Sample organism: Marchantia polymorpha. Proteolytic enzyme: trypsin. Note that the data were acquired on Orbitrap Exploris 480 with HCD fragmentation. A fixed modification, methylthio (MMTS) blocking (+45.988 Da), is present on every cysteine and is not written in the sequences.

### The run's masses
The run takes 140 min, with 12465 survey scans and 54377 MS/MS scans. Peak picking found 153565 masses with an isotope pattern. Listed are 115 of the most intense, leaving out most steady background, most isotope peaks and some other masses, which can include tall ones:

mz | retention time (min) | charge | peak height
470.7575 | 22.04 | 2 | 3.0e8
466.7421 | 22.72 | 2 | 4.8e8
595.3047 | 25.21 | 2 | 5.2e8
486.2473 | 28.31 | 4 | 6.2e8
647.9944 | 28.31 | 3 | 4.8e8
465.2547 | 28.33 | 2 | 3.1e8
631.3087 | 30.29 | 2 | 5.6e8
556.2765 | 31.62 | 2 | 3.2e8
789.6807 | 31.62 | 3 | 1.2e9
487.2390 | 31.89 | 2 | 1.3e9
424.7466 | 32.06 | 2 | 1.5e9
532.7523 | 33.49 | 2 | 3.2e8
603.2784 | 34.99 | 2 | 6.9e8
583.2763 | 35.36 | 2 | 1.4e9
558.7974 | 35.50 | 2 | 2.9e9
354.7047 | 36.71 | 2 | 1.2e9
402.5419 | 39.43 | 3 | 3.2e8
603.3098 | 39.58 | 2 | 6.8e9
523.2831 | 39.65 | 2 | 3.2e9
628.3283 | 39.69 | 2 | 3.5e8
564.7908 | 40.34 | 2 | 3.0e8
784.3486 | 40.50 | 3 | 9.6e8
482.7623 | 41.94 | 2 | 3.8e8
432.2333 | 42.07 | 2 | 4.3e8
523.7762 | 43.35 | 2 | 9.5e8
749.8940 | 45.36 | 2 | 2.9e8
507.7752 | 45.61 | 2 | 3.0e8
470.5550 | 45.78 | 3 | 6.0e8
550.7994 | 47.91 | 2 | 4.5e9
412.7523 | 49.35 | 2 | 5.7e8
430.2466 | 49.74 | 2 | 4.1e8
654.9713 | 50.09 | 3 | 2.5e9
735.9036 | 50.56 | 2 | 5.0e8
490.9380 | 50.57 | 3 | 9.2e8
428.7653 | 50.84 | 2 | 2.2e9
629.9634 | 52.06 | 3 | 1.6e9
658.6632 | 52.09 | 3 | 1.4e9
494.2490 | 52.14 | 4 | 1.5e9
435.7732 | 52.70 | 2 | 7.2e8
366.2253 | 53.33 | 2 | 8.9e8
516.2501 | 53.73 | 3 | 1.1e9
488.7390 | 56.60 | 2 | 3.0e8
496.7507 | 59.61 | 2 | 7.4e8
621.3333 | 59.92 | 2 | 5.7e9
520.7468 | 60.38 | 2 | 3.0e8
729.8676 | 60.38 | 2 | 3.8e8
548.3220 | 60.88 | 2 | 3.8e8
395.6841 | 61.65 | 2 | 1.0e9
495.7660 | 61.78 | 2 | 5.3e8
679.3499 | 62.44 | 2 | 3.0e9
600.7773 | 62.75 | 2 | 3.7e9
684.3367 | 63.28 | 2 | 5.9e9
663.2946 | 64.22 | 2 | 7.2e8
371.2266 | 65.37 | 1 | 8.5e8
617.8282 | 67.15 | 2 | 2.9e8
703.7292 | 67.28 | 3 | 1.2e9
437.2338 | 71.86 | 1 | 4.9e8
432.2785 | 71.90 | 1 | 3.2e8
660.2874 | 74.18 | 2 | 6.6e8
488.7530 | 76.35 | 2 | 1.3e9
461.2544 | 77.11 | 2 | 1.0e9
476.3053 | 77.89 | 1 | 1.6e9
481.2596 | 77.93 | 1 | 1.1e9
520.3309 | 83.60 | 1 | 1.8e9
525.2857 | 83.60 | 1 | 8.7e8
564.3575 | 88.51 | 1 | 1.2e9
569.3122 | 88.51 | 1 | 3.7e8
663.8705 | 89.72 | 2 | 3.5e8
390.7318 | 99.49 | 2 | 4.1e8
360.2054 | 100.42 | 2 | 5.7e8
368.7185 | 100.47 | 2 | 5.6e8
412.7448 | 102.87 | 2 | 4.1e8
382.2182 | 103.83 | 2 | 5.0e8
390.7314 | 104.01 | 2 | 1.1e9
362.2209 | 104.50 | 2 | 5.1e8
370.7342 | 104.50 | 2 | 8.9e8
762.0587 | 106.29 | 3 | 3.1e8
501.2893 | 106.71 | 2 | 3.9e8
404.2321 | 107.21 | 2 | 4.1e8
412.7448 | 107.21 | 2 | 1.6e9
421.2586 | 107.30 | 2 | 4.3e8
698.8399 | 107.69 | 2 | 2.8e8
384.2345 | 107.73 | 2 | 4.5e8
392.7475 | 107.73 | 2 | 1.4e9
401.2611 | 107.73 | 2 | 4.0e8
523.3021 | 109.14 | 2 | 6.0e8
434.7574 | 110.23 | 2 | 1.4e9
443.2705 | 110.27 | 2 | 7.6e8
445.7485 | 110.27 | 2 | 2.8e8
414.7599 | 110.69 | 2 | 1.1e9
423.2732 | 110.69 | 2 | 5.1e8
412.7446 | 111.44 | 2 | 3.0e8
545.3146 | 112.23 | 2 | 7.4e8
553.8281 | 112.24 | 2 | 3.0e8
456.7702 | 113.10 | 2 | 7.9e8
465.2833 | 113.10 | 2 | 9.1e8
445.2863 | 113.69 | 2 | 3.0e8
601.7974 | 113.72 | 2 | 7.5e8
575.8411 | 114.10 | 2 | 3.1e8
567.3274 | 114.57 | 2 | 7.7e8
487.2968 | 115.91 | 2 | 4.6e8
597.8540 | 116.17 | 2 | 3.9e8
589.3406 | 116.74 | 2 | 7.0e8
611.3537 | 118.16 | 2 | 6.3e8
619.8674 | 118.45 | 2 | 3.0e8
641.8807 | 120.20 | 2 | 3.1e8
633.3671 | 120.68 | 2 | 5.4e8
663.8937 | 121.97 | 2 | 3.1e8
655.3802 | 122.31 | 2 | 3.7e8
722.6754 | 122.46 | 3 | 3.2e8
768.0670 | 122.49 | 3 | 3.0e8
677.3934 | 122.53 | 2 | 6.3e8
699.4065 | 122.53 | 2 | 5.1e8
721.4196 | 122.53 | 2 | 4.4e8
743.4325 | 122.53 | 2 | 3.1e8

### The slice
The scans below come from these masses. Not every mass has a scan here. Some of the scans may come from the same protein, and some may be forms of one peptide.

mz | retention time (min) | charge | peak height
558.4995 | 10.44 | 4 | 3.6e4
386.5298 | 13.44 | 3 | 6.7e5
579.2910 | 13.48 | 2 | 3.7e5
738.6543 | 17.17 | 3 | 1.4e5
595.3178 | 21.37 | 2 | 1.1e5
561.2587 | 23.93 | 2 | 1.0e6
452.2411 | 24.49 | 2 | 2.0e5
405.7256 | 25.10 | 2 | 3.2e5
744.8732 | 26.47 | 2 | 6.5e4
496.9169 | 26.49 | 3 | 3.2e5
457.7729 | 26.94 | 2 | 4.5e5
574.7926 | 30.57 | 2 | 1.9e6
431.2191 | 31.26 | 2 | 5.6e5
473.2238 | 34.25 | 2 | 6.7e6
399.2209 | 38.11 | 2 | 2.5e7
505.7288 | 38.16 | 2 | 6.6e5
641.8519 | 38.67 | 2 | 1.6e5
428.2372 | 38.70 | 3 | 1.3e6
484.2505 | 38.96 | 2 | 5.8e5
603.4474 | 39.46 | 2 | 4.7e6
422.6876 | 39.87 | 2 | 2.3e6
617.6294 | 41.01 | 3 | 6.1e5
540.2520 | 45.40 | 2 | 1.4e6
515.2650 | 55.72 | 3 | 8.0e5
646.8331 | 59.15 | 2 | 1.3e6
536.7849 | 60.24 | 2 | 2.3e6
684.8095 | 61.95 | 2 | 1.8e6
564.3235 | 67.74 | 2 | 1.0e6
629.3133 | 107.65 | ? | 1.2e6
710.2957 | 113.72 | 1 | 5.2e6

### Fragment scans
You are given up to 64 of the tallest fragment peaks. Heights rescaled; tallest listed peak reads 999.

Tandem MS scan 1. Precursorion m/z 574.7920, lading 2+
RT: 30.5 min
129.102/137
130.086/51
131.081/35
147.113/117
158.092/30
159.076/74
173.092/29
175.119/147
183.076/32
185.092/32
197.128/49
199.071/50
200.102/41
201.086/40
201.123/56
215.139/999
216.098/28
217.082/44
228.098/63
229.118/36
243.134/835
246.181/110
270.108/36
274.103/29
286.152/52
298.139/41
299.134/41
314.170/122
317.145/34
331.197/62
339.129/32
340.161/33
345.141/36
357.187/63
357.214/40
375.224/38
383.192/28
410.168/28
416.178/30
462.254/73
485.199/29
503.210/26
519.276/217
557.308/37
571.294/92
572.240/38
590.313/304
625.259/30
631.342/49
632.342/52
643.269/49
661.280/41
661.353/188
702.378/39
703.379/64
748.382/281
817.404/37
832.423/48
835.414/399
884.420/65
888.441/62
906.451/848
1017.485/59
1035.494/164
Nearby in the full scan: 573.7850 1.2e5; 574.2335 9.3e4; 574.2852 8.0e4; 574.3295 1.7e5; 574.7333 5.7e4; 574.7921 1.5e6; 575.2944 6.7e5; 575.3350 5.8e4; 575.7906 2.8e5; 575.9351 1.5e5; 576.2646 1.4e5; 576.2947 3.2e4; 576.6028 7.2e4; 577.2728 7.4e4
Potential peptides:
* LEASSAAGSEVK (confidence 0.99)
From: starch synthase (Mp_1g14910, A0AAF6AQA3)
Peak annotations: 129.102 [y1-H2O]; 130.086 [y1-NH3]; 131.081 [internal AS-CO]; 147.113 [y1]; 159.076 [internal AS]; 173.092 [internal EA-CO]; 183.076 [internal EA-H2O]; 199.071 [internal SE-H2O]; 200.102 [internal AAG]; 201.086 [internal EA]; 201.123 [internal EV-CO]; 215.139 [a2]; 216.098 [internal AGS]; 217.082 [internal SE]; 229.118 [internal EV]; 243.134 [b2]; 246.181 [y2]; 274.103 [internal GSE]; 314.170 [b3]; 317.145 [internal ASSA]; 345.141 [internal AGSE]; 357.214 [y3-H2O]; 375.224 [y3]; 383.192 [b4-H2O]; 462.254 [y4]; 519.276 [y5]; 590.313 [y6]; 661.353 [y7]; 748.382 [y8]; 817.404 [y9-H2O]; 835.414 [y9]; 888.441 [y10-H2O]; 906.451 [y10]; 1017.485 [y11-H2O]; 1035.494 [y11]

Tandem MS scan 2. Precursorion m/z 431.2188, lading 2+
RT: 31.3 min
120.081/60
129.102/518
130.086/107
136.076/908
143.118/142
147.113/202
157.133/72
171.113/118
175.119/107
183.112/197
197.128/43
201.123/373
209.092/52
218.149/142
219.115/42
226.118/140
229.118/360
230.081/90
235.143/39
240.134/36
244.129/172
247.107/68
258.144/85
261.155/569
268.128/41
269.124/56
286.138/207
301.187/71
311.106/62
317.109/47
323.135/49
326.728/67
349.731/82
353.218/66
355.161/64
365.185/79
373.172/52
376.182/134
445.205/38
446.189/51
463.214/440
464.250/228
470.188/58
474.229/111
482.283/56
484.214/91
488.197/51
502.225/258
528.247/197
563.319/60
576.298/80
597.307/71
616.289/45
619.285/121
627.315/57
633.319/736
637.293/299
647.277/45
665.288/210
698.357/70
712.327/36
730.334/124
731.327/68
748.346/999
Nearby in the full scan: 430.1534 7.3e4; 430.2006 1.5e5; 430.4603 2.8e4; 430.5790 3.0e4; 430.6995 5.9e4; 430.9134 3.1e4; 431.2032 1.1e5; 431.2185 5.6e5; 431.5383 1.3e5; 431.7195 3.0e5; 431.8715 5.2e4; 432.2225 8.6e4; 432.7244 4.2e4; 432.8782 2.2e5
Potential peptides:
* IDGLSDNK (confidence 0.99)
From: Uncharacterized protein (AXG93_3556s1030, A0A176WJB8)
Peak annotations: 129.102 [y1-H2O]; 130.086 [y1-NH3]; 143.118 [internal GL-CO]; 147.113 [y1]; 171.113 [internal GL]; 201.123 [a2]; 229.118 [b2]; 244.129 [y2-NH3]; 258.144 [a3]; 261.155 [y2]; 268.128 [b3-H2O]; 286.138 [b3]; 317.109 [internal SDN]; 373.172 [internal DGLS]; 376.182 [y3]; 445.205 [y4-H2O]; 446.189 [y4-NH3]; 463.214 [y4]; 576.298 [y5]; 616.289 [y6-NH3]; 633.319 [y6]; 730.334 [y7-H2O]; 748.346 [y7]

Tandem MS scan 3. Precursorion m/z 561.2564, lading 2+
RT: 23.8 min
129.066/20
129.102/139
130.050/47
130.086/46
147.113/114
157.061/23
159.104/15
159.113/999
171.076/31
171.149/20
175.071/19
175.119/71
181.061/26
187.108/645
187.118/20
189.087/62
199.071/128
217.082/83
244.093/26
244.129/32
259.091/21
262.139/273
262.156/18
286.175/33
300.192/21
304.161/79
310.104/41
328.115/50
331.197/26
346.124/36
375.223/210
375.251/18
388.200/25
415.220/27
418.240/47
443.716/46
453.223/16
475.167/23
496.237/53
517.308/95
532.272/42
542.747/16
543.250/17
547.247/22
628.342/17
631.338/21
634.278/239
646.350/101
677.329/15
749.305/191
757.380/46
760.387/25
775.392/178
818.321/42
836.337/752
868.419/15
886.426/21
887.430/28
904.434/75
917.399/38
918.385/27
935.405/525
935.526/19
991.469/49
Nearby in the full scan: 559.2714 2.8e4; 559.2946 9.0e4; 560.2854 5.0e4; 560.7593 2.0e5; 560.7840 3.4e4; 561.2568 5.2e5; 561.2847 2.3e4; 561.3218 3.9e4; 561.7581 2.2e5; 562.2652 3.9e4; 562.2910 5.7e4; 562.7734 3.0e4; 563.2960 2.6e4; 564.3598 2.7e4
Potential peptides:
* SVVSDSNEER (confidence 0.99)
From: Uncharacterized protein (AXG93_3556s1030, A0A176WJB8)
Peak annotations: 159.113 [a2]; 175.119 [y1]; 187.108 [b2]; 244.093 [internal NE]; 259.091 [internal EE]; 286.175 [b3]; 304.161 [y2]; 547.247 [y4]; 634.278 [y5]; 749.305 [y6]; 818.321 [y7-H2O]; 836.337 [y7]; 917.399 [y8-H2O]; 918.385 [y8-NH3]; 935.405 [y8]

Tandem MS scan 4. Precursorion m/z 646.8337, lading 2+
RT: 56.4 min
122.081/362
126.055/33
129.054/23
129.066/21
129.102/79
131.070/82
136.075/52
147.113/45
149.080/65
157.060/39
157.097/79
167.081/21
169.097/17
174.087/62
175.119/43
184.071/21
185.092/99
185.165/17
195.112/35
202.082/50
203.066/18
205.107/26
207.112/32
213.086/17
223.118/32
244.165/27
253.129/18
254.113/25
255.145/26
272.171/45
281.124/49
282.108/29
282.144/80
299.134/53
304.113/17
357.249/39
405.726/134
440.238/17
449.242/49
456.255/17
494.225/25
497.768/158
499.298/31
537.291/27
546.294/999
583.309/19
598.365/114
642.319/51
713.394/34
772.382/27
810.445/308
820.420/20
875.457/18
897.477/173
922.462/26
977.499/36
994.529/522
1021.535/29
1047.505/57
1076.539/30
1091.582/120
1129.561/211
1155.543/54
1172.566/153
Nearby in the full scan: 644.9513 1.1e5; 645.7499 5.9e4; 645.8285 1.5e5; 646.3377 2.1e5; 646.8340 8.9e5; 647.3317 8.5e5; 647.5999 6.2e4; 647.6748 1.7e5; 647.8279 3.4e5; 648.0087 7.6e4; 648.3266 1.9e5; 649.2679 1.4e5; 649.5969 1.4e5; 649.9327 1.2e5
Potential peptides:
* NSPPSPDVNLPR (confidence 0.99)
From: starch synthase (Mp_1g14910, A0AAF6AQA3)
Peak annotations: 157.097 [internal SP-CO]; 167.081 [internal SP-H2O]; 174.087 [a2]; 175.119 [y1]; 184.071 [b2-H2O]; 185.092 [internal SP]; 195.112 [internal PP]; 202.082 [b2]; 213.086 [internal PD]; 255.145 [y2-NH3]; 272.171 [y2]; 281.124 [b3-H2O]; 282.108 [b3-NH3]; 282.144 [internal SPP]; 299.134 [b3]; 405.726 [y7^2+]; 440.238 [y8-H2O^2+]; 449.242 [y8^2+]; 494.225 [internal PPSPD]; 497.768 [y9^2+]; 499.298 [y4]; 537.291 [y10-H2O^2+]; 546.294 [y10^2+]; 598.365 [y5]; 713.394 [y6]; 810.445 [y7]; 897.477 [y8]; 977.499 [y9-NH3]; 994.529 [y9]; 1091.582 [y10]

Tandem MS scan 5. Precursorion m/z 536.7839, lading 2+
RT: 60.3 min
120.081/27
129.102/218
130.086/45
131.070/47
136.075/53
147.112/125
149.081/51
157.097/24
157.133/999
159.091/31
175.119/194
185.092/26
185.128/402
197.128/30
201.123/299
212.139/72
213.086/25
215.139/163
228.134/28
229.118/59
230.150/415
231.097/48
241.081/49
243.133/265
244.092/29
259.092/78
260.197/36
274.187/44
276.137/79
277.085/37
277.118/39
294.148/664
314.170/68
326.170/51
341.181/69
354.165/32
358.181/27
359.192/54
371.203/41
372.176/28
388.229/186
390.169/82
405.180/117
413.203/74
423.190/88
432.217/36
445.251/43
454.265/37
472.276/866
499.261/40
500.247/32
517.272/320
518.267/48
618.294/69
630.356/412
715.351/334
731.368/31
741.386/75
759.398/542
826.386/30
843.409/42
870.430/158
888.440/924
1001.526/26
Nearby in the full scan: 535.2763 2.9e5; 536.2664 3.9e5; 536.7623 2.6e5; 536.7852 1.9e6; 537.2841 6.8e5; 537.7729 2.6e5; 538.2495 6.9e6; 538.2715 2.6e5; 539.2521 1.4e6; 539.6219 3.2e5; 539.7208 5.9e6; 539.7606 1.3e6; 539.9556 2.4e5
Potential peptides:
* ALEELENVR (confidence 0.99)
From: starch synthase (Mp_1g14910, A0AAF6AQA3)
Peak annotations: 157.133 [a2]; 175.119 [y1]; 185.128 [b2]; 215.139 [internal LE-CO]; 231.097 [internal EE-CO]; 241.081 [internal EE-H2O]; 243.133 [internal LE]; 244.092 [internal EN]; 259.092 [internal EE]; 274.187 [y2]; 314.170 [b3]; 354.165 [internal LEE-H2O]; 371.203 [y3-NH3]; 372.176 [internal LEE]; 388.229 [y3]; 499.261 [y4-H2O]; 500.247 [y4-NH3]; 517.272 [y4]; 630.356 [y5]; 741.386 [y6-H2O]; 759.398 [y6]; 870.430 [y7-H2O]; 888.440 [y7]; 1001.526 [y8]

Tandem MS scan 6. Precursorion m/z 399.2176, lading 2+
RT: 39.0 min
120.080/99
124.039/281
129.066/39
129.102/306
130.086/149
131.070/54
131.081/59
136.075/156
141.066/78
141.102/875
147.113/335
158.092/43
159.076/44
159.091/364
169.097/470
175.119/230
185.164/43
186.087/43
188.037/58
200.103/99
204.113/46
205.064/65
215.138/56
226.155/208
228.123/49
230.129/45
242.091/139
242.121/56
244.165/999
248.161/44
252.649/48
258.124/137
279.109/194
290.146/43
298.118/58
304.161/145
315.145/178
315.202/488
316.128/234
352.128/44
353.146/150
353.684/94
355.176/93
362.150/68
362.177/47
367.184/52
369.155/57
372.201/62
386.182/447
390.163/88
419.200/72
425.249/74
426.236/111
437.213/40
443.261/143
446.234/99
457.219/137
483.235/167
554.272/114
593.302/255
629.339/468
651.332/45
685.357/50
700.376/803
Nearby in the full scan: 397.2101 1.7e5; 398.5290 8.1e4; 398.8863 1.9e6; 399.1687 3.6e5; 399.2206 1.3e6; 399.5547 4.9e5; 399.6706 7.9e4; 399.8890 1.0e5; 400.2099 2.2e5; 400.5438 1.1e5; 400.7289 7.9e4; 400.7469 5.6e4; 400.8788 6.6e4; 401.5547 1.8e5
Potential peptides:
* PAWQAPK (confidence 0.99)
From: CCHC-type domain-containing protein (Mp_4g09180, A0AAF6B802)
Peak annotations: 129.102 [y1-H2O]; 130.086 [y1-NH3]; 141.102 [a2]; 147.113 [y1]; 159.091 [W immonium]; 169.097 [b2]; 200.103 [internal QA]; 226.155 [y2-H2O]; 230.129 [internal AW-CO]; 244.165 [y2]; 258.124 [internal AW]; 315.145 [internal WQ]; 315.202 [y3]; 355.176 [b3]; 386.182 [internal AWQ]; 425.249 [y4-H2O]; 426.236 [y4-NH3]; 443.261 [y4]; 457.219 [internal AWQA]; 483.235 [b4]; 554.272 [b5]; 629.339 [y5]; 700.376 [y6]

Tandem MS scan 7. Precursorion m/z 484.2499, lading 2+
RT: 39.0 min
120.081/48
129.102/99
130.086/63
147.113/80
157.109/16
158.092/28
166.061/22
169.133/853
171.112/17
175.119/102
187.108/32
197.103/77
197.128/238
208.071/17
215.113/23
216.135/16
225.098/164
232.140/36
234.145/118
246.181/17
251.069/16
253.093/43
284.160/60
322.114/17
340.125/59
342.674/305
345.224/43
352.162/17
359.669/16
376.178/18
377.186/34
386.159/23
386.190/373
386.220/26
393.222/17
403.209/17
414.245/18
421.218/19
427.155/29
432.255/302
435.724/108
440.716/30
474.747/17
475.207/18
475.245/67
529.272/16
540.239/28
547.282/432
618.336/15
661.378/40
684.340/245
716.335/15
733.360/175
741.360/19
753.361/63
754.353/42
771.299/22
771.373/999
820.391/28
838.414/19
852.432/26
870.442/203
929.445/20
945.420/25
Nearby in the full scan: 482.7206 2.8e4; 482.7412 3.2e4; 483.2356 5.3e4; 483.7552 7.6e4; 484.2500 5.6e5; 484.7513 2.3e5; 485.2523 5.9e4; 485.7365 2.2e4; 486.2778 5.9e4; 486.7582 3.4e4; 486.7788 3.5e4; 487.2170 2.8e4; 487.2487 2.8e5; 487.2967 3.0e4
Potential peptides:
* PVSHDSLGR (confidence 0.99)
From: Uncharacterized protein (AXG93_3556s1030, A0A176WJB8)
Peak annotations: 157.109 [y1-H2O]; 158.092 [y1-NH3]; 169.133 [a2]; 171.112 [internal LG]; 175.119 [y1]; 187.108 [internal VS]; 197.103 [internal SH-CO]; 197.128 [b2]; 215.113 [y2-NH3]; 225.098 [internal SH]; 232.140 [y2]; 253.093 [internal HD]; 284.160 [b3]; 322.114 [internal SHD-H2O]; 340.125 [internal SHD]; 342.674 [y6^2+]; 345.224 [y3]; 377.186 [y7-H2O^2+]; 386.190 [y7^2+]; 393.222 [a4]; 403.209 [b4-H2O]; 414.245 [y4-H2O]; 421.218 [b4]; 427.155 [internal SHDS]; 432.255 [y4]; 435.724 [y8^2+]; 475.245 [precursor-H2O^2+]; 529.272 [y5-H2O]; 547.282 [y5]; 684.340 [y6]; 753.361 [y7-H2O]; 754.353 [y7-NH3]; 771.373 [y7]; 852.432 [y8-H2O]; 870.442 [y8]

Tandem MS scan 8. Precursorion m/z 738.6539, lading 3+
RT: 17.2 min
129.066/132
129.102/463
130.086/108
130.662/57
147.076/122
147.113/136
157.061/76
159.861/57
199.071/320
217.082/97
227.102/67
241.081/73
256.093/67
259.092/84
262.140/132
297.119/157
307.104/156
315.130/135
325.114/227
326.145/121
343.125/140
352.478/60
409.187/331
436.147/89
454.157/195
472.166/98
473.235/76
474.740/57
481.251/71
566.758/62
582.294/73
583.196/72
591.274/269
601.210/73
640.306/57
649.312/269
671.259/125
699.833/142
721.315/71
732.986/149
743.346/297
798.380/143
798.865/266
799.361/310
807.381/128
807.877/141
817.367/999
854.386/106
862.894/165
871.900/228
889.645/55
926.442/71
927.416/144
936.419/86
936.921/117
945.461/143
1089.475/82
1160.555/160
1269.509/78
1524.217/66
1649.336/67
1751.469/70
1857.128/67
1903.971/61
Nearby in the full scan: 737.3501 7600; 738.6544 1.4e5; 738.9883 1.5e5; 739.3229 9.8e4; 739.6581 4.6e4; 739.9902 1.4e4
Potential peptides:
* [-17.0265]-QGSSEEQSTHSQKPEGGSQDK (confidence 0.99)
From: Tim44-like domain-containing protein (AXG93_4605s1260, A0A176WM79)
Peak annotations: 129.102 [y1-H2O]; 130.086 [y1-NH3]; 147.113 [y1]; 199.071 [internal SE-H2O]; 217.082 [internal SE]; 227.102 [internal PE]; 241.081 [internal EE-H2O]; 256.093 [b3]; 259.092 [internal EE]; 262.140 [y2]; 315.130 [a4]; 325.114 [b4-H2O]; 326.145 [internal STH]; 343.125 [b4]; 409.187 [y8^2+]; 454.157 [b5-H2O]; 472.166 [b5]; 473.235 [y9^2+]; 481.251 [internal HSQK]; 583.196 [b6-H2O]; 591.274 [y6]; 601.210 [b6]; 640.306 [y12-H2O^2+]; 649.312 [y12^2+]; 699.833 [y13^2+]; 732.986 [precursor-NH3^3+]; 743.346 [y14^2+]; 798.380 [y15-H2O^2+]; 798.865 [y15-NH3^2+]; 799.361 [y8-H2O]; 807.381 [y15^2+]; 807.877 [y15^2+ 13C]; 817.367 [y8]; 862.894 [y16-H2O^2+]; 871.900 [y16^2+]; 927.416 [y17-H2O^2+]; 936.419 [y17^2+]; 936.921 [y17^2+ 13C]; 945.461 [y9]; 1160.555 [y11]; 1269.509 [b12]

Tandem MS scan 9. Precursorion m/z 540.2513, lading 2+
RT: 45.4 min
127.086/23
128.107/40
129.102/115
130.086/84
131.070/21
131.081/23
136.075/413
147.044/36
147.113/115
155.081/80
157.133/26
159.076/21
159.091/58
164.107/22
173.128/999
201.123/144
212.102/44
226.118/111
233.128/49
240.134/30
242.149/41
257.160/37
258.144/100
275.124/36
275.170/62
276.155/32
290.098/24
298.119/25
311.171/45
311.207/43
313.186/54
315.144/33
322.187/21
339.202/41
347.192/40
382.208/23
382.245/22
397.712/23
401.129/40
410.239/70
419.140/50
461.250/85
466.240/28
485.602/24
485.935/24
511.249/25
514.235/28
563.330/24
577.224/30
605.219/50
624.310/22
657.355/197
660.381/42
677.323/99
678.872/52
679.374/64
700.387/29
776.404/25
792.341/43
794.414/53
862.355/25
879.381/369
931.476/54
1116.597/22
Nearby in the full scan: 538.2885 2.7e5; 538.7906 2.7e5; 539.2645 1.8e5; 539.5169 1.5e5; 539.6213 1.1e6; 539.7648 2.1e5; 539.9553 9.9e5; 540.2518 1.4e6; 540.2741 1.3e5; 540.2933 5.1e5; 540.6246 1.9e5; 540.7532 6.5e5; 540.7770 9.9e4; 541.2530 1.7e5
Potential peptides:
* SISDSEWQK (confidence 0.99)
From: Peptide-methionine (R)-S-oxide reductase (Mp_7g06110, A0AAF6BWN3)
Peak annotations: 129.102 [y1-H2O]; 130.086 [y1-NH3]; 147.113 [y1]; 159.091 [W immonium]; 173.128 [a2]; 201.123 [b2]; 257.160 [y2-H2O]; 258.144 [y2-NH3]; 275.170 [y2]; 290.098 [internal SDS]; 315.144 [internal WQ]; 419.140 [internal SDSE]; 461.250 [y3]; 677.323 [y5]; 862.355 [y7-NH3]; 879.381 [y7]

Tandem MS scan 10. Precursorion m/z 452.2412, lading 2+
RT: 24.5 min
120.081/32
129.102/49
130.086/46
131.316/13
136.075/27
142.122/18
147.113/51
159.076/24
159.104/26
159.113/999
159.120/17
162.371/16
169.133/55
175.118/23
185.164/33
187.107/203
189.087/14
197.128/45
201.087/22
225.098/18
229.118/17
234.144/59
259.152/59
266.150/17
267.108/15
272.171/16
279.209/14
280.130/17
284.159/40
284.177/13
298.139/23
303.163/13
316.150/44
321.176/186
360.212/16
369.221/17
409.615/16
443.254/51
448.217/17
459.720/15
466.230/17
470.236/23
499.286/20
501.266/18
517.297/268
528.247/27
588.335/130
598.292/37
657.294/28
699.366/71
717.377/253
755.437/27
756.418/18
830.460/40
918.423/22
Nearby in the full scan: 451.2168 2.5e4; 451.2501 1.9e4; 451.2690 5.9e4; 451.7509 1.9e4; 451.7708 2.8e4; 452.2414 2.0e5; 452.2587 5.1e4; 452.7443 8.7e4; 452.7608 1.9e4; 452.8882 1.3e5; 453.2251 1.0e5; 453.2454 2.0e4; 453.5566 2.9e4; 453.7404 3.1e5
Potential peptides:
* SVEAPVSSK (confidence 0.99)
From: Uncharacterized protein (AXG93_3556s1030, A0A176WJB8)
Peak annotations: 129.102 [y1-H2O]; 130.086 [y1-NH3]; 147.113 [y1]; 159.113 [a2]; 169.133 [internal PV-CO]; 187.107 [b2]; 197.128 [internal PV]; 201.087 [internal EA]; 229.118 [internal VE]; 234.144 [y2]; 259.152 [y5^2+]; 266.150 [internal PVS-H2O]; 284.159 [internal PVS]; 298.139 [b3-H2O]; 303.163 [y3-H2O]; 316.150 [b3]; 321.176 [y3]; 466.230 [b5-H2O]; 499.286 [y5-H2O]; 517.297 [y5]; 588.335 [y6]; 699.366 [y7-H2O]; 717.377 [y7]

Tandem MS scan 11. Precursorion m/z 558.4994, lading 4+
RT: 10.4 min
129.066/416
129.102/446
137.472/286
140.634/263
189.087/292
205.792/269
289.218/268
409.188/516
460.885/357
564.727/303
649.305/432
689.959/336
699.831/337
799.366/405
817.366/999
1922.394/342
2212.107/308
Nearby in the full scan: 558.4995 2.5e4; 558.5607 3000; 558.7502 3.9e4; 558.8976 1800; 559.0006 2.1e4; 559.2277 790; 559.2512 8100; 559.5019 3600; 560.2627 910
Against scan 8, this peptide measures about 17.03 Da heavier. Recurring here: scan 8's y8, y8^2+, y12^2+ and y13^2+.
Potential peptides:
* QGSSEEQSTHSQKPEGGSQDK (confidence 0.60)
From: Tim44-like domain-containing protein (AXG93_4605s1260, A0A176WM79), if the peptide is right
Peak annotations: 129.102 [y1-H2O]; 189.087 [internal ST]; 409.188 [y8^2+]; 649.305 [y12^2+]; 699.831 [y13^2+]; 799.366 [y8-H2O]; 817.366 [y8]

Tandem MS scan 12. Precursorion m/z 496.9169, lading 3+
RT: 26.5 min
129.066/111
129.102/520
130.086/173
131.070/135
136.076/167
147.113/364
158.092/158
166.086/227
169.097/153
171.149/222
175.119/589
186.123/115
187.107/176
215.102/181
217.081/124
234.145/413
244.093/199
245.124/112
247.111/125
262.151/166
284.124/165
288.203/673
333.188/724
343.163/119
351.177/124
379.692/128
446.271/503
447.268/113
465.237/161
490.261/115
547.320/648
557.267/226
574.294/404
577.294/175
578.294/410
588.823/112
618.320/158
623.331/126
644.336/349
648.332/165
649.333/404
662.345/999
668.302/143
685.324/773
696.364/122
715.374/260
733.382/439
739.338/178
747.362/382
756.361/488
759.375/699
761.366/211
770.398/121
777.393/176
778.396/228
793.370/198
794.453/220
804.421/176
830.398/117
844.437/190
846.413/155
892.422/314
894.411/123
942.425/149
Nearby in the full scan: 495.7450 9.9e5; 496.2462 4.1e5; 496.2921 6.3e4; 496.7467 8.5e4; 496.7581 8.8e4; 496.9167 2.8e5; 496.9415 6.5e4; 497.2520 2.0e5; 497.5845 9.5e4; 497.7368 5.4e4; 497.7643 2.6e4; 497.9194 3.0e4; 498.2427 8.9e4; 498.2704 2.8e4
Potential peptides:
* KGEQGGQAADTLASR (confidence 0.99)
From: Uncharacterized protein (AXG93_3556s1030, A0A176WJB8)
Peak annotations: 158.092 [y1-NH3]; 169.097 [b2-NH3]; 175.119 [y1]; 186.123 [b2]; 217.081 [internal DT]; 245.124 [y2-NH3]; 262.151 [y2]; 333.188 [y3]; 343.163 [b7^2+]; 446.271 [y4]; 547.320 [y5]; 557.267 [b6]; 644.336 [y6-H2O]; 662.345 [y6]; 668.302 [b7-NH3]; 685.324 [b7]; 715.374 [y7-H2O]; 733.382 [y7]; 739.338 [b8-NH3]; 756.361 [b8]; 804.421 [y8]; 942.425 [b10]

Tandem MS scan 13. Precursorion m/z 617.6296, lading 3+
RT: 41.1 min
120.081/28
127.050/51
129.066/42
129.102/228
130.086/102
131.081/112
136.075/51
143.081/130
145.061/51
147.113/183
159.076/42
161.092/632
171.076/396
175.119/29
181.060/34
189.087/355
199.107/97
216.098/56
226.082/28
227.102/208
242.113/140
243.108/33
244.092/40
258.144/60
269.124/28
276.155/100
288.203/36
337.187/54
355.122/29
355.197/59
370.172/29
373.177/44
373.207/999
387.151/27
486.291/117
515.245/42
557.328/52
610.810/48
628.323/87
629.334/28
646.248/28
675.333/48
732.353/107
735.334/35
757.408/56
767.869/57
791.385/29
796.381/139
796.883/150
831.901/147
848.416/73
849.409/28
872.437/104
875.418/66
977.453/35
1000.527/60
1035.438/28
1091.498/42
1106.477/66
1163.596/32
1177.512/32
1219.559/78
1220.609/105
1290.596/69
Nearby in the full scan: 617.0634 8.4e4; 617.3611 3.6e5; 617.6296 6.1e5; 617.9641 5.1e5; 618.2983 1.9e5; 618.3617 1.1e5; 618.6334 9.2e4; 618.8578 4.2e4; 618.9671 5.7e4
Potential peptides:
* TSAGANEGYKDEAALPEK (confidence 0.99)
From: CCHC-type domain-containing protein (Mp_4g09180, A0AAF6B802)
Peak annotations: 129.066 [internal AG]; 129.102 [y1-H2O]; 130.086 [y1-NH3]; 131.081 [internal SA-CO]; 136.075 [Y immonium]; 143.081 [internal AA]; 147.113 [y1]; 159.076 [internal SA]; 161.092 [a2]; 171.076 [b2-H2O]; 189.087 [b2]; 199.107 [internal PE-CO]; 216.098 [internal SAG]; 226.082 [internal NE-H2O]; 227.102 [internal PE]; 242.113 [b3-H2O]; 243.108 [internal GAN]; 244.092 [internal NE]; 258.144 [y2-H2O]; 276.155 [y2]; 355.197 [y3-H2O]; 370.172 [b5-H2O]; 373.207 [y3]; 387.151 [internal DEAA]; 486.291 [y4]; 557.328 [y5]; 610.810 [y11^2+]; 675.333 [y12^2+]; 732.353 [y13^2+]; 757.408 [y7]; 767.869 [y14^2+]; 796.381 [y15^2+]; 796.883 [y15^2+ 13C]; 831.901 [y16^2+]; 872.437 [y8]; 875.418 [y17^2+]; 1000.527 [y9]; 1163.596 [y10]; 1220.609 [y11]

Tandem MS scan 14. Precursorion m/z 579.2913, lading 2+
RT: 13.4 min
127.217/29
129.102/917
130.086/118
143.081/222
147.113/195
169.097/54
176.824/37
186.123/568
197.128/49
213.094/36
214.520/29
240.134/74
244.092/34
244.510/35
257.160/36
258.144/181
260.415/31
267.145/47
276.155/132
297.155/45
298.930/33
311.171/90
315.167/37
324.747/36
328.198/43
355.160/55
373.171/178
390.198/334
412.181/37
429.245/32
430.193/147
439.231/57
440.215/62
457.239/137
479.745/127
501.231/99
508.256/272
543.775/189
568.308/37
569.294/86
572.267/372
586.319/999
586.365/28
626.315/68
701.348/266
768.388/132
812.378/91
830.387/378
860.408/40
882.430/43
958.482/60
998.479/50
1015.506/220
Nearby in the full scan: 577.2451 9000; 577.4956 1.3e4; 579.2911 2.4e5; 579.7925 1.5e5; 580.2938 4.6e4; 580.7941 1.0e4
Potential peptides:
* AAGKEDPVNEK (confidence 0.99)
From: Sugar phosphate transporter domain-containing protein (Mp_3g23580, A0AAF6B413)
Peak annotations: 129.102 [y1-H2O]; 130.086 [y1-NH3]; 143.081 [b2]; 147.113 [y1]; 186.123 [internal GK]; 197.128 [internal PV]; 244.092 [internal NE]; 257.160 [internal AGK]; 258.144 [y2-H2O]; 276.155 [y2]; 297.155 [internal GKE-H2O]; 311.171 [b4-NH3]; 315.167 [internal GKE]; 328.198 [b4]; 373.171 [y3-NH3]; 390.198 [y3]; 429.245 [a5]; 430.193 [internal GKED]; 439.231 [b5-H2O]; 440.215 [b5-NH3]; 457.239 [b5]; 479.745 [y8^2+]; 508.256 [y9^2+]; 543.775 [y10^2+]; 568.308 [y5-H2O]; 569.294 [y5-NH3]; 572.267 [b6]; 586.319 [y5]; 701.348 [y6]; 768.388 [b8]; 812.378 [y7-H2O]; 830.387 [y7]; 882.430 [b9]; 958.482 [y8]; 998.479 [y9-NH3]; 1015.506 [y9]

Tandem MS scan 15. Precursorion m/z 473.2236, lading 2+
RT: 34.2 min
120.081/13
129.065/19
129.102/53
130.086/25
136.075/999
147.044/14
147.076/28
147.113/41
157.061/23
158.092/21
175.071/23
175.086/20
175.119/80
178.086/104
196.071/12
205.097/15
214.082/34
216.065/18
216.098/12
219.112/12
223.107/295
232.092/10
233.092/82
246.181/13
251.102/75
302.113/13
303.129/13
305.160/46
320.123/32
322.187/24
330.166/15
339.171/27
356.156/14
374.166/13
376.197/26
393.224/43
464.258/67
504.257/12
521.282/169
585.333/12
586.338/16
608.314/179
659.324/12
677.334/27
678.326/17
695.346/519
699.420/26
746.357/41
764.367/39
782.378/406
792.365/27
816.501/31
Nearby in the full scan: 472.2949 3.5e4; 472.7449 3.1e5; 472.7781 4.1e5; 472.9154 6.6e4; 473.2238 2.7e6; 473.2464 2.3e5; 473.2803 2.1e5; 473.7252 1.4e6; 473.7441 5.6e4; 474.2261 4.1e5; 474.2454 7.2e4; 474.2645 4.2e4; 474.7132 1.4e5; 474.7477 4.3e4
Potential peptides:
* YSSSGAAFR (confidence 0.99)
From: a variant or close relative of ADP/ATP translocase (Mp_5g16750, A0AAF6BJ26)
Peak annotations: 120.081 [F immonium]; 129.065 [internal GA]; 136.075 [Y immonium]; 147.076 [internal SS-CO]; 157.061 [internal SS-H2O]; 158.092 [y1-NH3]; 175.071 [internal SS]; 175.119 [y1]; 214.082 [internal SSG-H2O]; 216.098 [internal SGA]; 219.112 [internal AF]; 223.107 [a2]; 232.092 [internal SSG]; 233.092 [b2-H2O]; 251.102 [b2]; 303.129 [internal SSGA]; 305.160 [y2-NH3]; 320.123 [b3-H2O]; 322.187 [y2]; 339.171 [y7-H2O^2+]; 376.197 [y3-NH3]; 393.224 [y3]; 464.258 [y4]; 504.257 [y5-NH3]; 521.282 [y5]; 608.314 [y6]; 677.334 [y7-H2O]; 678.326 [y7-NH3]; 695.346 [y7]; 764.367 [y8-H2O]; 782.378 [y8]

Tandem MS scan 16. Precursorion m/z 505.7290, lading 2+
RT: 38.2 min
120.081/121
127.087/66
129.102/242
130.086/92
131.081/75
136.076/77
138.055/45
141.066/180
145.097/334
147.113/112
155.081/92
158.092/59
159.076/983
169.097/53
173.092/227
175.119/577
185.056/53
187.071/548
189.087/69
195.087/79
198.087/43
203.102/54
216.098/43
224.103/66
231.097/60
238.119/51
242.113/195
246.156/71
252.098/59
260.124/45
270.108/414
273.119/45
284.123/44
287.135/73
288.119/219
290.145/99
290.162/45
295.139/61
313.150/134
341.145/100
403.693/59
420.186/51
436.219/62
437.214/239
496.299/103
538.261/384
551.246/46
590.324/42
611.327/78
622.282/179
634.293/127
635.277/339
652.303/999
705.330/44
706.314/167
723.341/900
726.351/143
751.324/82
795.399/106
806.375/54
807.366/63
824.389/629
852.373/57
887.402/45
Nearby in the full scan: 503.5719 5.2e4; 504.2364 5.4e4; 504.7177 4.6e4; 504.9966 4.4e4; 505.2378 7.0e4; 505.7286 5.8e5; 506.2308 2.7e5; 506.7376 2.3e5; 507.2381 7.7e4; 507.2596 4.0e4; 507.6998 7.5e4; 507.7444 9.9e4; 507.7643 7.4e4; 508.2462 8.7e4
Potential peptides:
* DATANTFDR (confidence 0.99)
From: Uncharacterized protein (AXG93_4698s1090, A0A176VHP3)
Peak annotations: 120.081 [F immonium]; 145.097 [internal AT-CO]; 155.081 [internal AT-H2O]; 158.092 [y1-NH3]; 159.076 [a2]; 173.092 [internal AT]; 175.119 [y1]; 187.071 [b2]; 198.087 [internal NT-H2O]; 216.098 [internal NT]; 260.124 [a3]; 270.108 [b3-H2O]; 273.119 [y2-NH3]; 287.135 [internal TAN]; 288.119 [b3]; 290.145 [y2]; 341.145 [b4-H2O]; 403.693 [y7-H2O^2+]; 420.186 [y3-NH3]; 437.214 [y3]; 538.261 [y4]; 634.293 [y5-H2O]; 635.277 [y5-NH3]; 652.303 [y5]; 705.330 [y6-H2O]; 706.314 [y6-NH3]; 723.341 [y6]; 806.375 [y7-H2O]; 807.366 [y7-NH3]; 824.389 [y7]

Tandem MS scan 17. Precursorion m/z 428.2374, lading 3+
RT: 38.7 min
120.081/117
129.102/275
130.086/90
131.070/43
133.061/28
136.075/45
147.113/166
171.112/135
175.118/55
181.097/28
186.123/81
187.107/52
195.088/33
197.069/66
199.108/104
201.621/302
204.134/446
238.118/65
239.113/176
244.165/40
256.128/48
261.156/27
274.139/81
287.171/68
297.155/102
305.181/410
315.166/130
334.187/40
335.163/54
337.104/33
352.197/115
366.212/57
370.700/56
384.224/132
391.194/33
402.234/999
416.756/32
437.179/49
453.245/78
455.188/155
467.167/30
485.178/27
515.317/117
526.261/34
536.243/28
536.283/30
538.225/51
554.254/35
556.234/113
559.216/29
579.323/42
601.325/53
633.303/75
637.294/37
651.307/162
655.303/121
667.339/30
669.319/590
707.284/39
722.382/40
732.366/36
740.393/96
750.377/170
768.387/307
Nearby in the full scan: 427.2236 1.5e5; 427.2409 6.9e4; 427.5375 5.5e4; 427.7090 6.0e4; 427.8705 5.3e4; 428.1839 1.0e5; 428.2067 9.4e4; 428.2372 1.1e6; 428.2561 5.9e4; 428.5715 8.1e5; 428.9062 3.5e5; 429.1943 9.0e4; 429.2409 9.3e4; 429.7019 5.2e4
Potential peptides:
* ITHTTDVLPTGK (confidence 0.99)
From: Uncharacterized protein (AXG93_1130s1070, A0A176VG28)
Peak annotations: 129.102 [y1-H2O]; 130.086 [y1-NH3]; 147.113 [y1]; 171.112 [internal PT-CO]; 181.097 [internal PT-H2O]; 186.123 [y2-H2O]; 187.107 [y2-NH3]; 199.108 [internal PT]; 201.621 [y4^2+]; 204.134 [y2]; 238.118 [internal PTG-H2O]; 239.113 [internal TH]; 256.128 [internal PTG]; 287.171 [y3-H2O]; 305.181 [y3]; 334.187 [b3-H2O]; 335.163 [b6^2+]; 352.197 [b3]; 384.224 [y4-H2O]; 402.234 [y4]; 453.245 [b4]; 455.188 [internal HTTD]; 515.317 [y5]; 536.283 [b5-H2O]; 651.307 [b6-H2O]; 669.319 [b6]; 740.393 [a7]; 750.377 [b7-H2O]; 768.387 [b7]

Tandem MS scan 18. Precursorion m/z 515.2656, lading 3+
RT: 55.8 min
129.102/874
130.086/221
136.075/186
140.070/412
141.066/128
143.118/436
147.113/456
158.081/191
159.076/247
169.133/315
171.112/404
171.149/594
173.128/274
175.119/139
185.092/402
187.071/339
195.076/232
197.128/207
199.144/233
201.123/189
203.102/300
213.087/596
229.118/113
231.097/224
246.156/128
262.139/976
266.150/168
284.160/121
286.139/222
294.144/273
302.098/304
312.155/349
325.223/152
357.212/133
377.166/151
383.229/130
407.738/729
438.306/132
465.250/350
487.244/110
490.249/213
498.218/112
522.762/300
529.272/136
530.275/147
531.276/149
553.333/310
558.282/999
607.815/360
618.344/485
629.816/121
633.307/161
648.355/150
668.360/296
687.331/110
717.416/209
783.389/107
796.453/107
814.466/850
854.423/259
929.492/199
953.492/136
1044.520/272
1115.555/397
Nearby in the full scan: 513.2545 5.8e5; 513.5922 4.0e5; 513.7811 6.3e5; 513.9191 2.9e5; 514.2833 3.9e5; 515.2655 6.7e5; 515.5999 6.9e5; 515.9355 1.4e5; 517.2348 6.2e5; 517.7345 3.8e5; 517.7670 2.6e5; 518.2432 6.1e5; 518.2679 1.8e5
Potential peptides:
* ETVVADDPVKLDDK (confidence 0.99)
From: Uncharacterized protein (AXG93_3556s1030, A0A176WJB8)
Peak annotations: 129.102 [y1-H2O]; 130.086 [y1-NH3]; 143.118 [internal VA-CO]; 147.113 [y1]; 159.076 [internal AD-CO]; 169.133 [internal PV-CO]; 171.112 [internal VA]; 171.149 [internal VV-CO]; 173.128 [internal TV-CO]; 187.071 [internal AD]; 197.128 [internal PV]; 199.144 [internal VV]; 201.123 [internal TV]; 203.102 [a2]; 213.087 [b2-H2O]; 229.118 [internal LD]; 231.097 [b2]; 262.139 [y2]; 286.139 [internal VAD]; 302.098 [internal ADD]; 312.155 [b3-H2O]; 325.223 [internal PVK]; 357.212 [internal KLD]; 377.166 [y3]; 407.738 [y7^2+]; 438.306 [internal PVKL]; 465.250 [y8^2+]; 490.249 [y4]; 522.762 [y9^2+]; 553.333 [internal PVKLD]; 558.282 [y10^2+]; 607.815 [y11^2+]; 618.344 [y5]; 668.360 [internal PVKLDD]; 717.416 [y6]; 796.453 [y7-H2O]; 814.466 [y7]; 929.492 [y8]; 1044.520 [y9]; 1115.555 [y10]

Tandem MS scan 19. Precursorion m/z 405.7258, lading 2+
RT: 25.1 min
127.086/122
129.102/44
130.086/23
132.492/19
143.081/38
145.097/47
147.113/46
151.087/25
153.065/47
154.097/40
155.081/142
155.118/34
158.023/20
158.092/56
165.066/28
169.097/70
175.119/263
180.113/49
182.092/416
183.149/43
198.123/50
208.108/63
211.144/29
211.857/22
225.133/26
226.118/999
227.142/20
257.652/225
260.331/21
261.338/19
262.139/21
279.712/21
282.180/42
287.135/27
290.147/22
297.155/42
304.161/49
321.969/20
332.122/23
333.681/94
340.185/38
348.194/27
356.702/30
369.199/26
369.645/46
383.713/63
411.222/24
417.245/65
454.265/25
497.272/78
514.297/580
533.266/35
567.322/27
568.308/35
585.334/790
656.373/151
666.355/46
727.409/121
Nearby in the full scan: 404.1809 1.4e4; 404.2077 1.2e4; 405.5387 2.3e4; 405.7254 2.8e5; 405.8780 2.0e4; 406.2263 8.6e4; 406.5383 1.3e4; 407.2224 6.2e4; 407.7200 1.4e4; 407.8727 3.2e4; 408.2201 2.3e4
Potential peptides:
* T[-18.0106]AAAPIER (confidence 0.90)
From: ADP/ATP translocase (Mp_5g16750, A0AAF6BJ26)
Peak annotations: 127.086 [a2]; 143.081 [internal AA]; 155.081 [b2]; 158.092 [y1-NH3]; 169.097 [internal AP]; 175.119 [y1]; 183.149 [internal PI-CO]; 198.123 [a3]; 208.108 [b3-H2O]; 211.144 [internal PI]; 226.118 [b3]; 257.652 [y4^2+]; 282.180 [internal API]; 287.135 [y2-NH3]; 297.155 [b4]; 304.161 [y2]; 340.185 [internal PIE]; 411.222 [internal APIE]; 417.245 [y3]; 497.272 [y4-NH3]; 514.297 [y4]; 567.322 [y5-H2O]; 568.308 [y5-NH3]; 585.334 [y5]; 656.373 [y6]; 727.409 [y7]

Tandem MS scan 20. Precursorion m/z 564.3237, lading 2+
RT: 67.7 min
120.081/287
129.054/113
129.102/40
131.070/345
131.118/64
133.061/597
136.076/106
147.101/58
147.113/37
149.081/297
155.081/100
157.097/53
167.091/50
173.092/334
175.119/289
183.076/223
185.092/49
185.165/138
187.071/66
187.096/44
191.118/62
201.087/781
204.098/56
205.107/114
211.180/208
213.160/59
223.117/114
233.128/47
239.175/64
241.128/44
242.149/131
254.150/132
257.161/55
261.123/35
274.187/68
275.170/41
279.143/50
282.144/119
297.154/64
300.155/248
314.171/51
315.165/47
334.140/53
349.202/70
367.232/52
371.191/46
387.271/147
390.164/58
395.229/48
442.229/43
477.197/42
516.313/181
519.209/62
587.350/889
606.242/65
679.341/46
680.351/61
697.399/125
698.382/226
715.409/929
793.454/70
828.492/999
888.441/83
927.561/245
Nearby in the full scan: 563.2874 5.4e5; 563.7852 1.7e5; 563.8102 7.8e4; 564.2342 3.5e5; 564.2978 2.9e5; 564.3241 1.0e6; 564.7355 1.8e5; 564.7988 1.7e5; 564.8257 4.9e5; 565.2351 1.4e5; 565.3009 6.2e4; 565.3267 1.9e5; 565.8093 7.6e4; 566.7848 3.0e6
Potential peptides:
* EAVLQAELVR (confidence 0.99)
From: starch synthase (Mp_1g14910, A0AAF6AQA3)
Peak annotations: 173.092 [a2]; 175.119 [y1]; 183.076 [b2-H2O]; 185.165 [internal VL-CO]; 201.087 [b2]; 213.160 [internal VL]; 242.149 [internal LQ]; 257.161 [y2-NH3]; 274.187 [y2]; 282.144 [b3-H2O]; 300.155 [b3]; 314.171 [internal AEL]; 349.202 [y6-H2O^2+]; 387.271 [y3]; 395.229 [b4-H2O]; 442.229 [internal LQAE]; 516.313 [y4]; 587.350 [y5]; 697.399 [y6-H2O]; 698.382 [y6-NH3]; 715.409 [y6]; 828.492 [y7]; 927.561 [y8]

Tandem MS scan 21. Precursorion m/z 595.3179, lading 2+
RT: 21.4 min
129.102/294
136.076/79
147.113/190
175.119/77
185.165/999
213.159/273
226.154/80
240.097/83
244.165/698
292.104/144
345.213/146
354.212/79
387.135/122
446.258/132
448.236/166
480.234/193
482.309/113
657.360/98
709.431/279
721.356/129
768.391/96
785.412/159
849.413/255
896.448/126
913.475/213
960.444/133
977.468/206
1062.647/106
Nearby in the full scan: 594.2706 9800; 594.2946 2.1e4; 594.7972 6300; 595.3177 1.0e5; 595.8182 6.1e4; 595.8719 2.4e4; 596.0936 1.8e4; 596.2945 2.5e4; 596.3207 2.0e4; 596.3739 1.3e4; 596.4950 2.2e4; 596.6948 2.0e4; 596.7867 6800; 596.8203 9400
Potential peptides:
* VIQQM[+15.9949]QTTPK (confidence 0.90)
From: Uncharacterized protein (AXG93_3556s1030, A0A176WJB8)
Peak annotations: 129.102 [y1-H2O]; 147.113 [y1]; 185.165 [a2]; 213.159 [b2]; 226.154 [y2-H2O]; 244.165 [y2]; 345.213 [y3]; 446.258 [y4]; 480.234 [y8-H2O^2+]; 657.360 [y6-CH4SO]; 721.356 [y6]; 785.412 [y7-CH4SO]; 849.413 [y7]; 913.475 [y8-CH4SO]; 960.444 [y8-NH3]; 977.468 [y8]

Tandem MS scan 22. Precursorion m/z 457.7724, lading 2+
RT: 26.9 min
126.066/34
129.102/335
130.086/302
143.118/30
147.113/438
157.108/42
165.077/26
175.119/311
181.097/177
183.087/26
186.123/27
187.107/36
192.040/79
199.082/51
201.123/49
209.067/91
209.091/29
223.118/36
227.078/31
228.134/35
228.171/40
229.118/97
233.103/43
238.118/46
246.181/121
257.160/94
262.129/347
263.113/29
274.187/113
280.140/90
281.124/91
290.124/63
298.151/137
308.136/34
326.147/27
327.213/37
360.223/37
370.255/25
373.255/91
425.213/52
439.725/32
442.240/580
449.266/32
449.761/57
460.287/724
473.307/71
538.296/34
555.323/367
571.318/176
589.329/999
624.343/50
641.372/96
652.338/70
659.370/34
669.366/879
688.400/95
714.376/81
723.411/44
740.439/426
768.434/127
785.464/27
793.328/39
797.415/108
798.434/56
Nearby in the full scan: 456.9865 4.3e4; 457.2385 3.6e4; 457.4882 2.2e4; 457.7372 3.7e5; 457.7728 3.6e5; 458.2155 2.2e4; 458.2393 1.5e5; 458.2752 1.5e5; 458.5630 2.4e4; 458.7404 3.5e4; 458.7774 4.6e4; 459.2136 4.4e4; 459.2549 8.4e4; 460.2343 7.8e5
Potential peptides:
* RVADLNVK (confidence 0.99)
From: starch synthase (Mp_1g14910, A0AAF6AQA3)
Peak annotations: 129.102 [y1-H2O]; 130.086 [y1-NH3]; 147.113 [y1]; 201.123 [internal DL-CO]; 228.134 [internal LN]; 228.171 [y2-H2O]; 229.118 [internal DL]; 246.181 [y2]; 327.213 [b3]; 360.223 [y3]; 425.213 [b4-NH3]; 442.240 [b4]; 473.307 [y4]; 538.296 [b5-NH3]; 555.323 [b5]; 641.372 [a6]; 652.338 [b6-NH3]; 659.370 [y6]; 669.366 [b6]; 740.439 [a7]; 768.434 [b7]

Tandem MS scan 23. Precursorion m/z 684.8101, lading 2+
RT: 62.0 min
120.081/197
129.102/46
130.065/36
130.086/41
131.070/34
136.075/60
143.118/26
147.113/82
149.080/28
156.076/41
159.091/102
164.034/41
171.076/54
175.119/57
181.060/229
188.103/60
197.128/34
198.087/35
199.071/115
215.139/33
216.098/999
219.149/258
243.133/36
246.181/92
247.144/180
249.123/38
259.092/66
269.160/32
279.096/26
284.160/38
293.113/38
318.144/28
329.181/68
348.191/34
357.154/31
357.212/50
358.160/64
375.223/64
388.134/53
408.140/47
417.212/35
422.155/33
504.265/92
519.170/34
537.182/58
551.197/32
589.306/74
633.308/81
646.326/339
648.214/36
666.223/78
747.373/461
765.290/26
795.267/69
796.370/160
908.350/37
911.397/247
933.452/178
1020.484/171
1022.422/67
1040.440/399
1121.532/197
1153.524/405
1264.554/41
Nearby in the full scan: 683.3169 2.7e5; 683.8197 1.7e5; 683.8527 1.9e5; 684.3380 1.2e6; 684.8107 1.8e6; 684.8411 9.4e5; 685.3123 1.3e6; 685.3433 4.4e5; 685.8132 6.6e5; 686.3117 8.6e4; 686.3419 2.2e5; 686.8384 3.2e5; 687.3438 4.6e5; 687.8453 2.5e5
Potential peptides:
* SQIEDYEEEVK (confidence 0.99)
From: starch synthase (Mp_1g14910, A0AAF6AQA3)
Peak annotations: 129.102 [y1-H2O]; 130.086 [y1-NH3]; 136.075 [Y immonium]; 147.113 [y1]; 188.103 [a2]; 198.087 [b2-H2O]; 199.071 [b2-NH3]; 215.139 [internal IE-CO]; 216.098 [b2]; 243.133 [internal IE]; 246.181 [y2]; 259.092 [internal EE]; 279.096 [internal DY]; 293.113 [internal YE]; 329.181 [b3]; 357.212 [y3-H2O]; 358.160 [internal IED]; 375.223 [y3]; 388.134 [internal EEE]; 408.140 [internal EDY]; 422.155 [internal YEE]; 504.265 [y4]; 537.182 [internal EDYE]; 551.197 [internal YEEE]; 633.308 [y5]; 796.370 [y6]; 911.397 [y7]; 1022.422 [y8-H2O]; 1040.440 [y8]; 1153.524 [y9]; 1264.554 [y10-NH3]
Probable co-eluting peptide: VFTSWTGGGAAASR (2+), giving 175.119 [y1]; 247.144 [b2]; 348.191 [b3]; 589.306 [y7]; 646.326 [y8]; 747.373 [y9]; 933.452 [y10]; 1020.484 [y11]; 1121.532 [y12]

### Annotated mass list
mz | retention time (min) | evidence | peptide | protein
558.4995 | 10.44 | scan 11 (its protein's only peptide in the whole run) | QGSSEEQSTHSQKPEGGSQDK (uncertain) | Tim44-like domain-containing protein (A0A176WM79), if the peptide is right (rests on one peptide)
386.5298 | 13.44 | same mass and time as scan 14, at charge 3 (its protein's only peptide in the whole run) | AAGKEDPVNEK | Sugar phosphate transporter domain-containing protein (A0AAF6B413) (rests on one peptide)
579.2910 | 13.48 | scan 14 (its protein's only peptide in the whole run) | AAGKEDPVNEK | Sugar phosphate transporter domain-containing protein (A0AAF6B413) (rests on one peptide)
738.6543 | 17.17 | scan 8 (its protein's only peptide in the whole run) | [-17.0265]-QGSSEEQSTHSQKPEGGSQDK | Tim44-like domain-containing protein (A0A176WM79) (rests on one peptide)
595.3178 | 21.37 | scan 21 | VIQQM[+15.9949]QTTPK | Uncharacterized protein (A0A176WJB8)
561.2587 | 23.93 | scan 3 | SVVSDSNEER | Uncharacterized protein (A0A176WJB8)
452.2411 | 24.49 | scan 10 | SVEAPVSSK | Uncharacterized protein (A0A176WJB8)
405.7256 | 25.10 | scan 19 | T[-18.0106]AAAPIER | ADP/ATP translocase (A0AAF6BJ26)
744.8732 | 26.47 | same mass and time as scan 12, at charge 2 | KGEQGGQAADTLASR | Uncharacterized protein (A0A176WJB8)
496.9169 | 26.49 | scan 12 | KGEQGGQAADTLASR | Uncharacterized protein (A0A176WJB8)
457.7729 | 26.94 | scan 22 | RVADLNVK | starch synthase (A0AAF6AQA3)
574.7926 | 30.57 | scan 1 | LEASSAAGSEVK | starch synthase (A0AAF6AQA3)
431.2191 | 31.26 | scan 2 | IDGLSDNK | Uncharacterized protein (A0A176WJB8)
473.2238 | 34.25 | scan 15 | YSSSGAAFR | a variant or close relative of ADP/ATP translocase (A0AAF6BJ26)
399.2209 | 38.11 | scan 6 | PAWQAPK | CCHC-type domain-containing protein (A0AAF6B802)
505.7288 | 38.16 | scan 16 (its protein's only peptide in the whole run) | DATANTFDR | Uncharacterized protein (A0A176VHP3) (rests on one peptide)
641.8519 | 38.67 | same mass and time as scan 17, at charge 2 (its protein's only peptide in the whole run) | ITHTTDVLPTGK | Uncharacterized protein (A0A176VG28) (rests on one peptide)
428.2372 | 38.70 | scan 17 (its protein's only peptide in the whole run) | ITHTTDVLPTGK | Uncharacterized protein (A0A176VG28) (rests on one peptide)
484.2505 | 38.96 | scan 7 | PVSHDSLGR | Uncharacterized protein (A0A176WJB8)
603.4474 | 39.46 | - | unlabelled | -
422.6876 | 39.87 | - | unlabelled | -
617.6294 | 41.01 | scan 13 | TSAGANEGYKDEAALPEK | CCHC-type domain-containing protein (A0AAF6B802)
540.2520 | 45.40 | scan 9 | SISDSEWQK | Peptide-methionine (R)-S-oxide reductase (A0AAF6BWN3)
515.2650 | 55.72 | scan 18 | ETVVADDPVKLDDK | Uncharacterized protein (A0A176WJB8)
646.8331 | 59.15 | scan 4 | NSPPSPDVNLPR | starch synthase (A0AAF6AQA3)
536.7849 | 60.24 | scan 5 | ALEELENVR | starch synthase (A0AAF6AQA3)
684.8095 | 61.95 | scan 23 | SQIEDYEEEVK | starch synthase (A0AAF6AQA3)
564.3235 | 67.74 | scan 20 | EAVLQAELVR | starch synthase (A0AAF6AQA3)
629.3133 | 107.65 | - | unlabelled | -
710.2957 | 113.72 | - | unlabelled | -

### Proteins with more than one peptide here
- Scans 1, 4, 5, 20, 22 and 23: 6 peptides of starch synthase (Mp_1g14910, A0AAF6AQA3). These scans cover residues 117-128, 228-236, 315-326, 330-340, 345-352 and 394-403 of its 1082 residues.
- Scans 2, 3, 7, 10, 12, 18 and 21: 7 peptides of Uncharacterized protein (AXG93_3556s1030, A0A176WJB8). These scans cover residues 450-459, 493-506, 509-517, 552-561, 569-576, 839-853 and 934-942 of its 1589 residues.
- Scans 6 and 13: 2 peptides of CCHC-type domain-containing protein (Mp_4g09180, A0AAF6B802). These scans cover residues 416-422 and 524-541 of its 606 residues.
- Scans 15 and 19: 2 peptides of ADP/ATP translocase (Mp_5g16750, A0AAF6BJ26) or of its close relatives.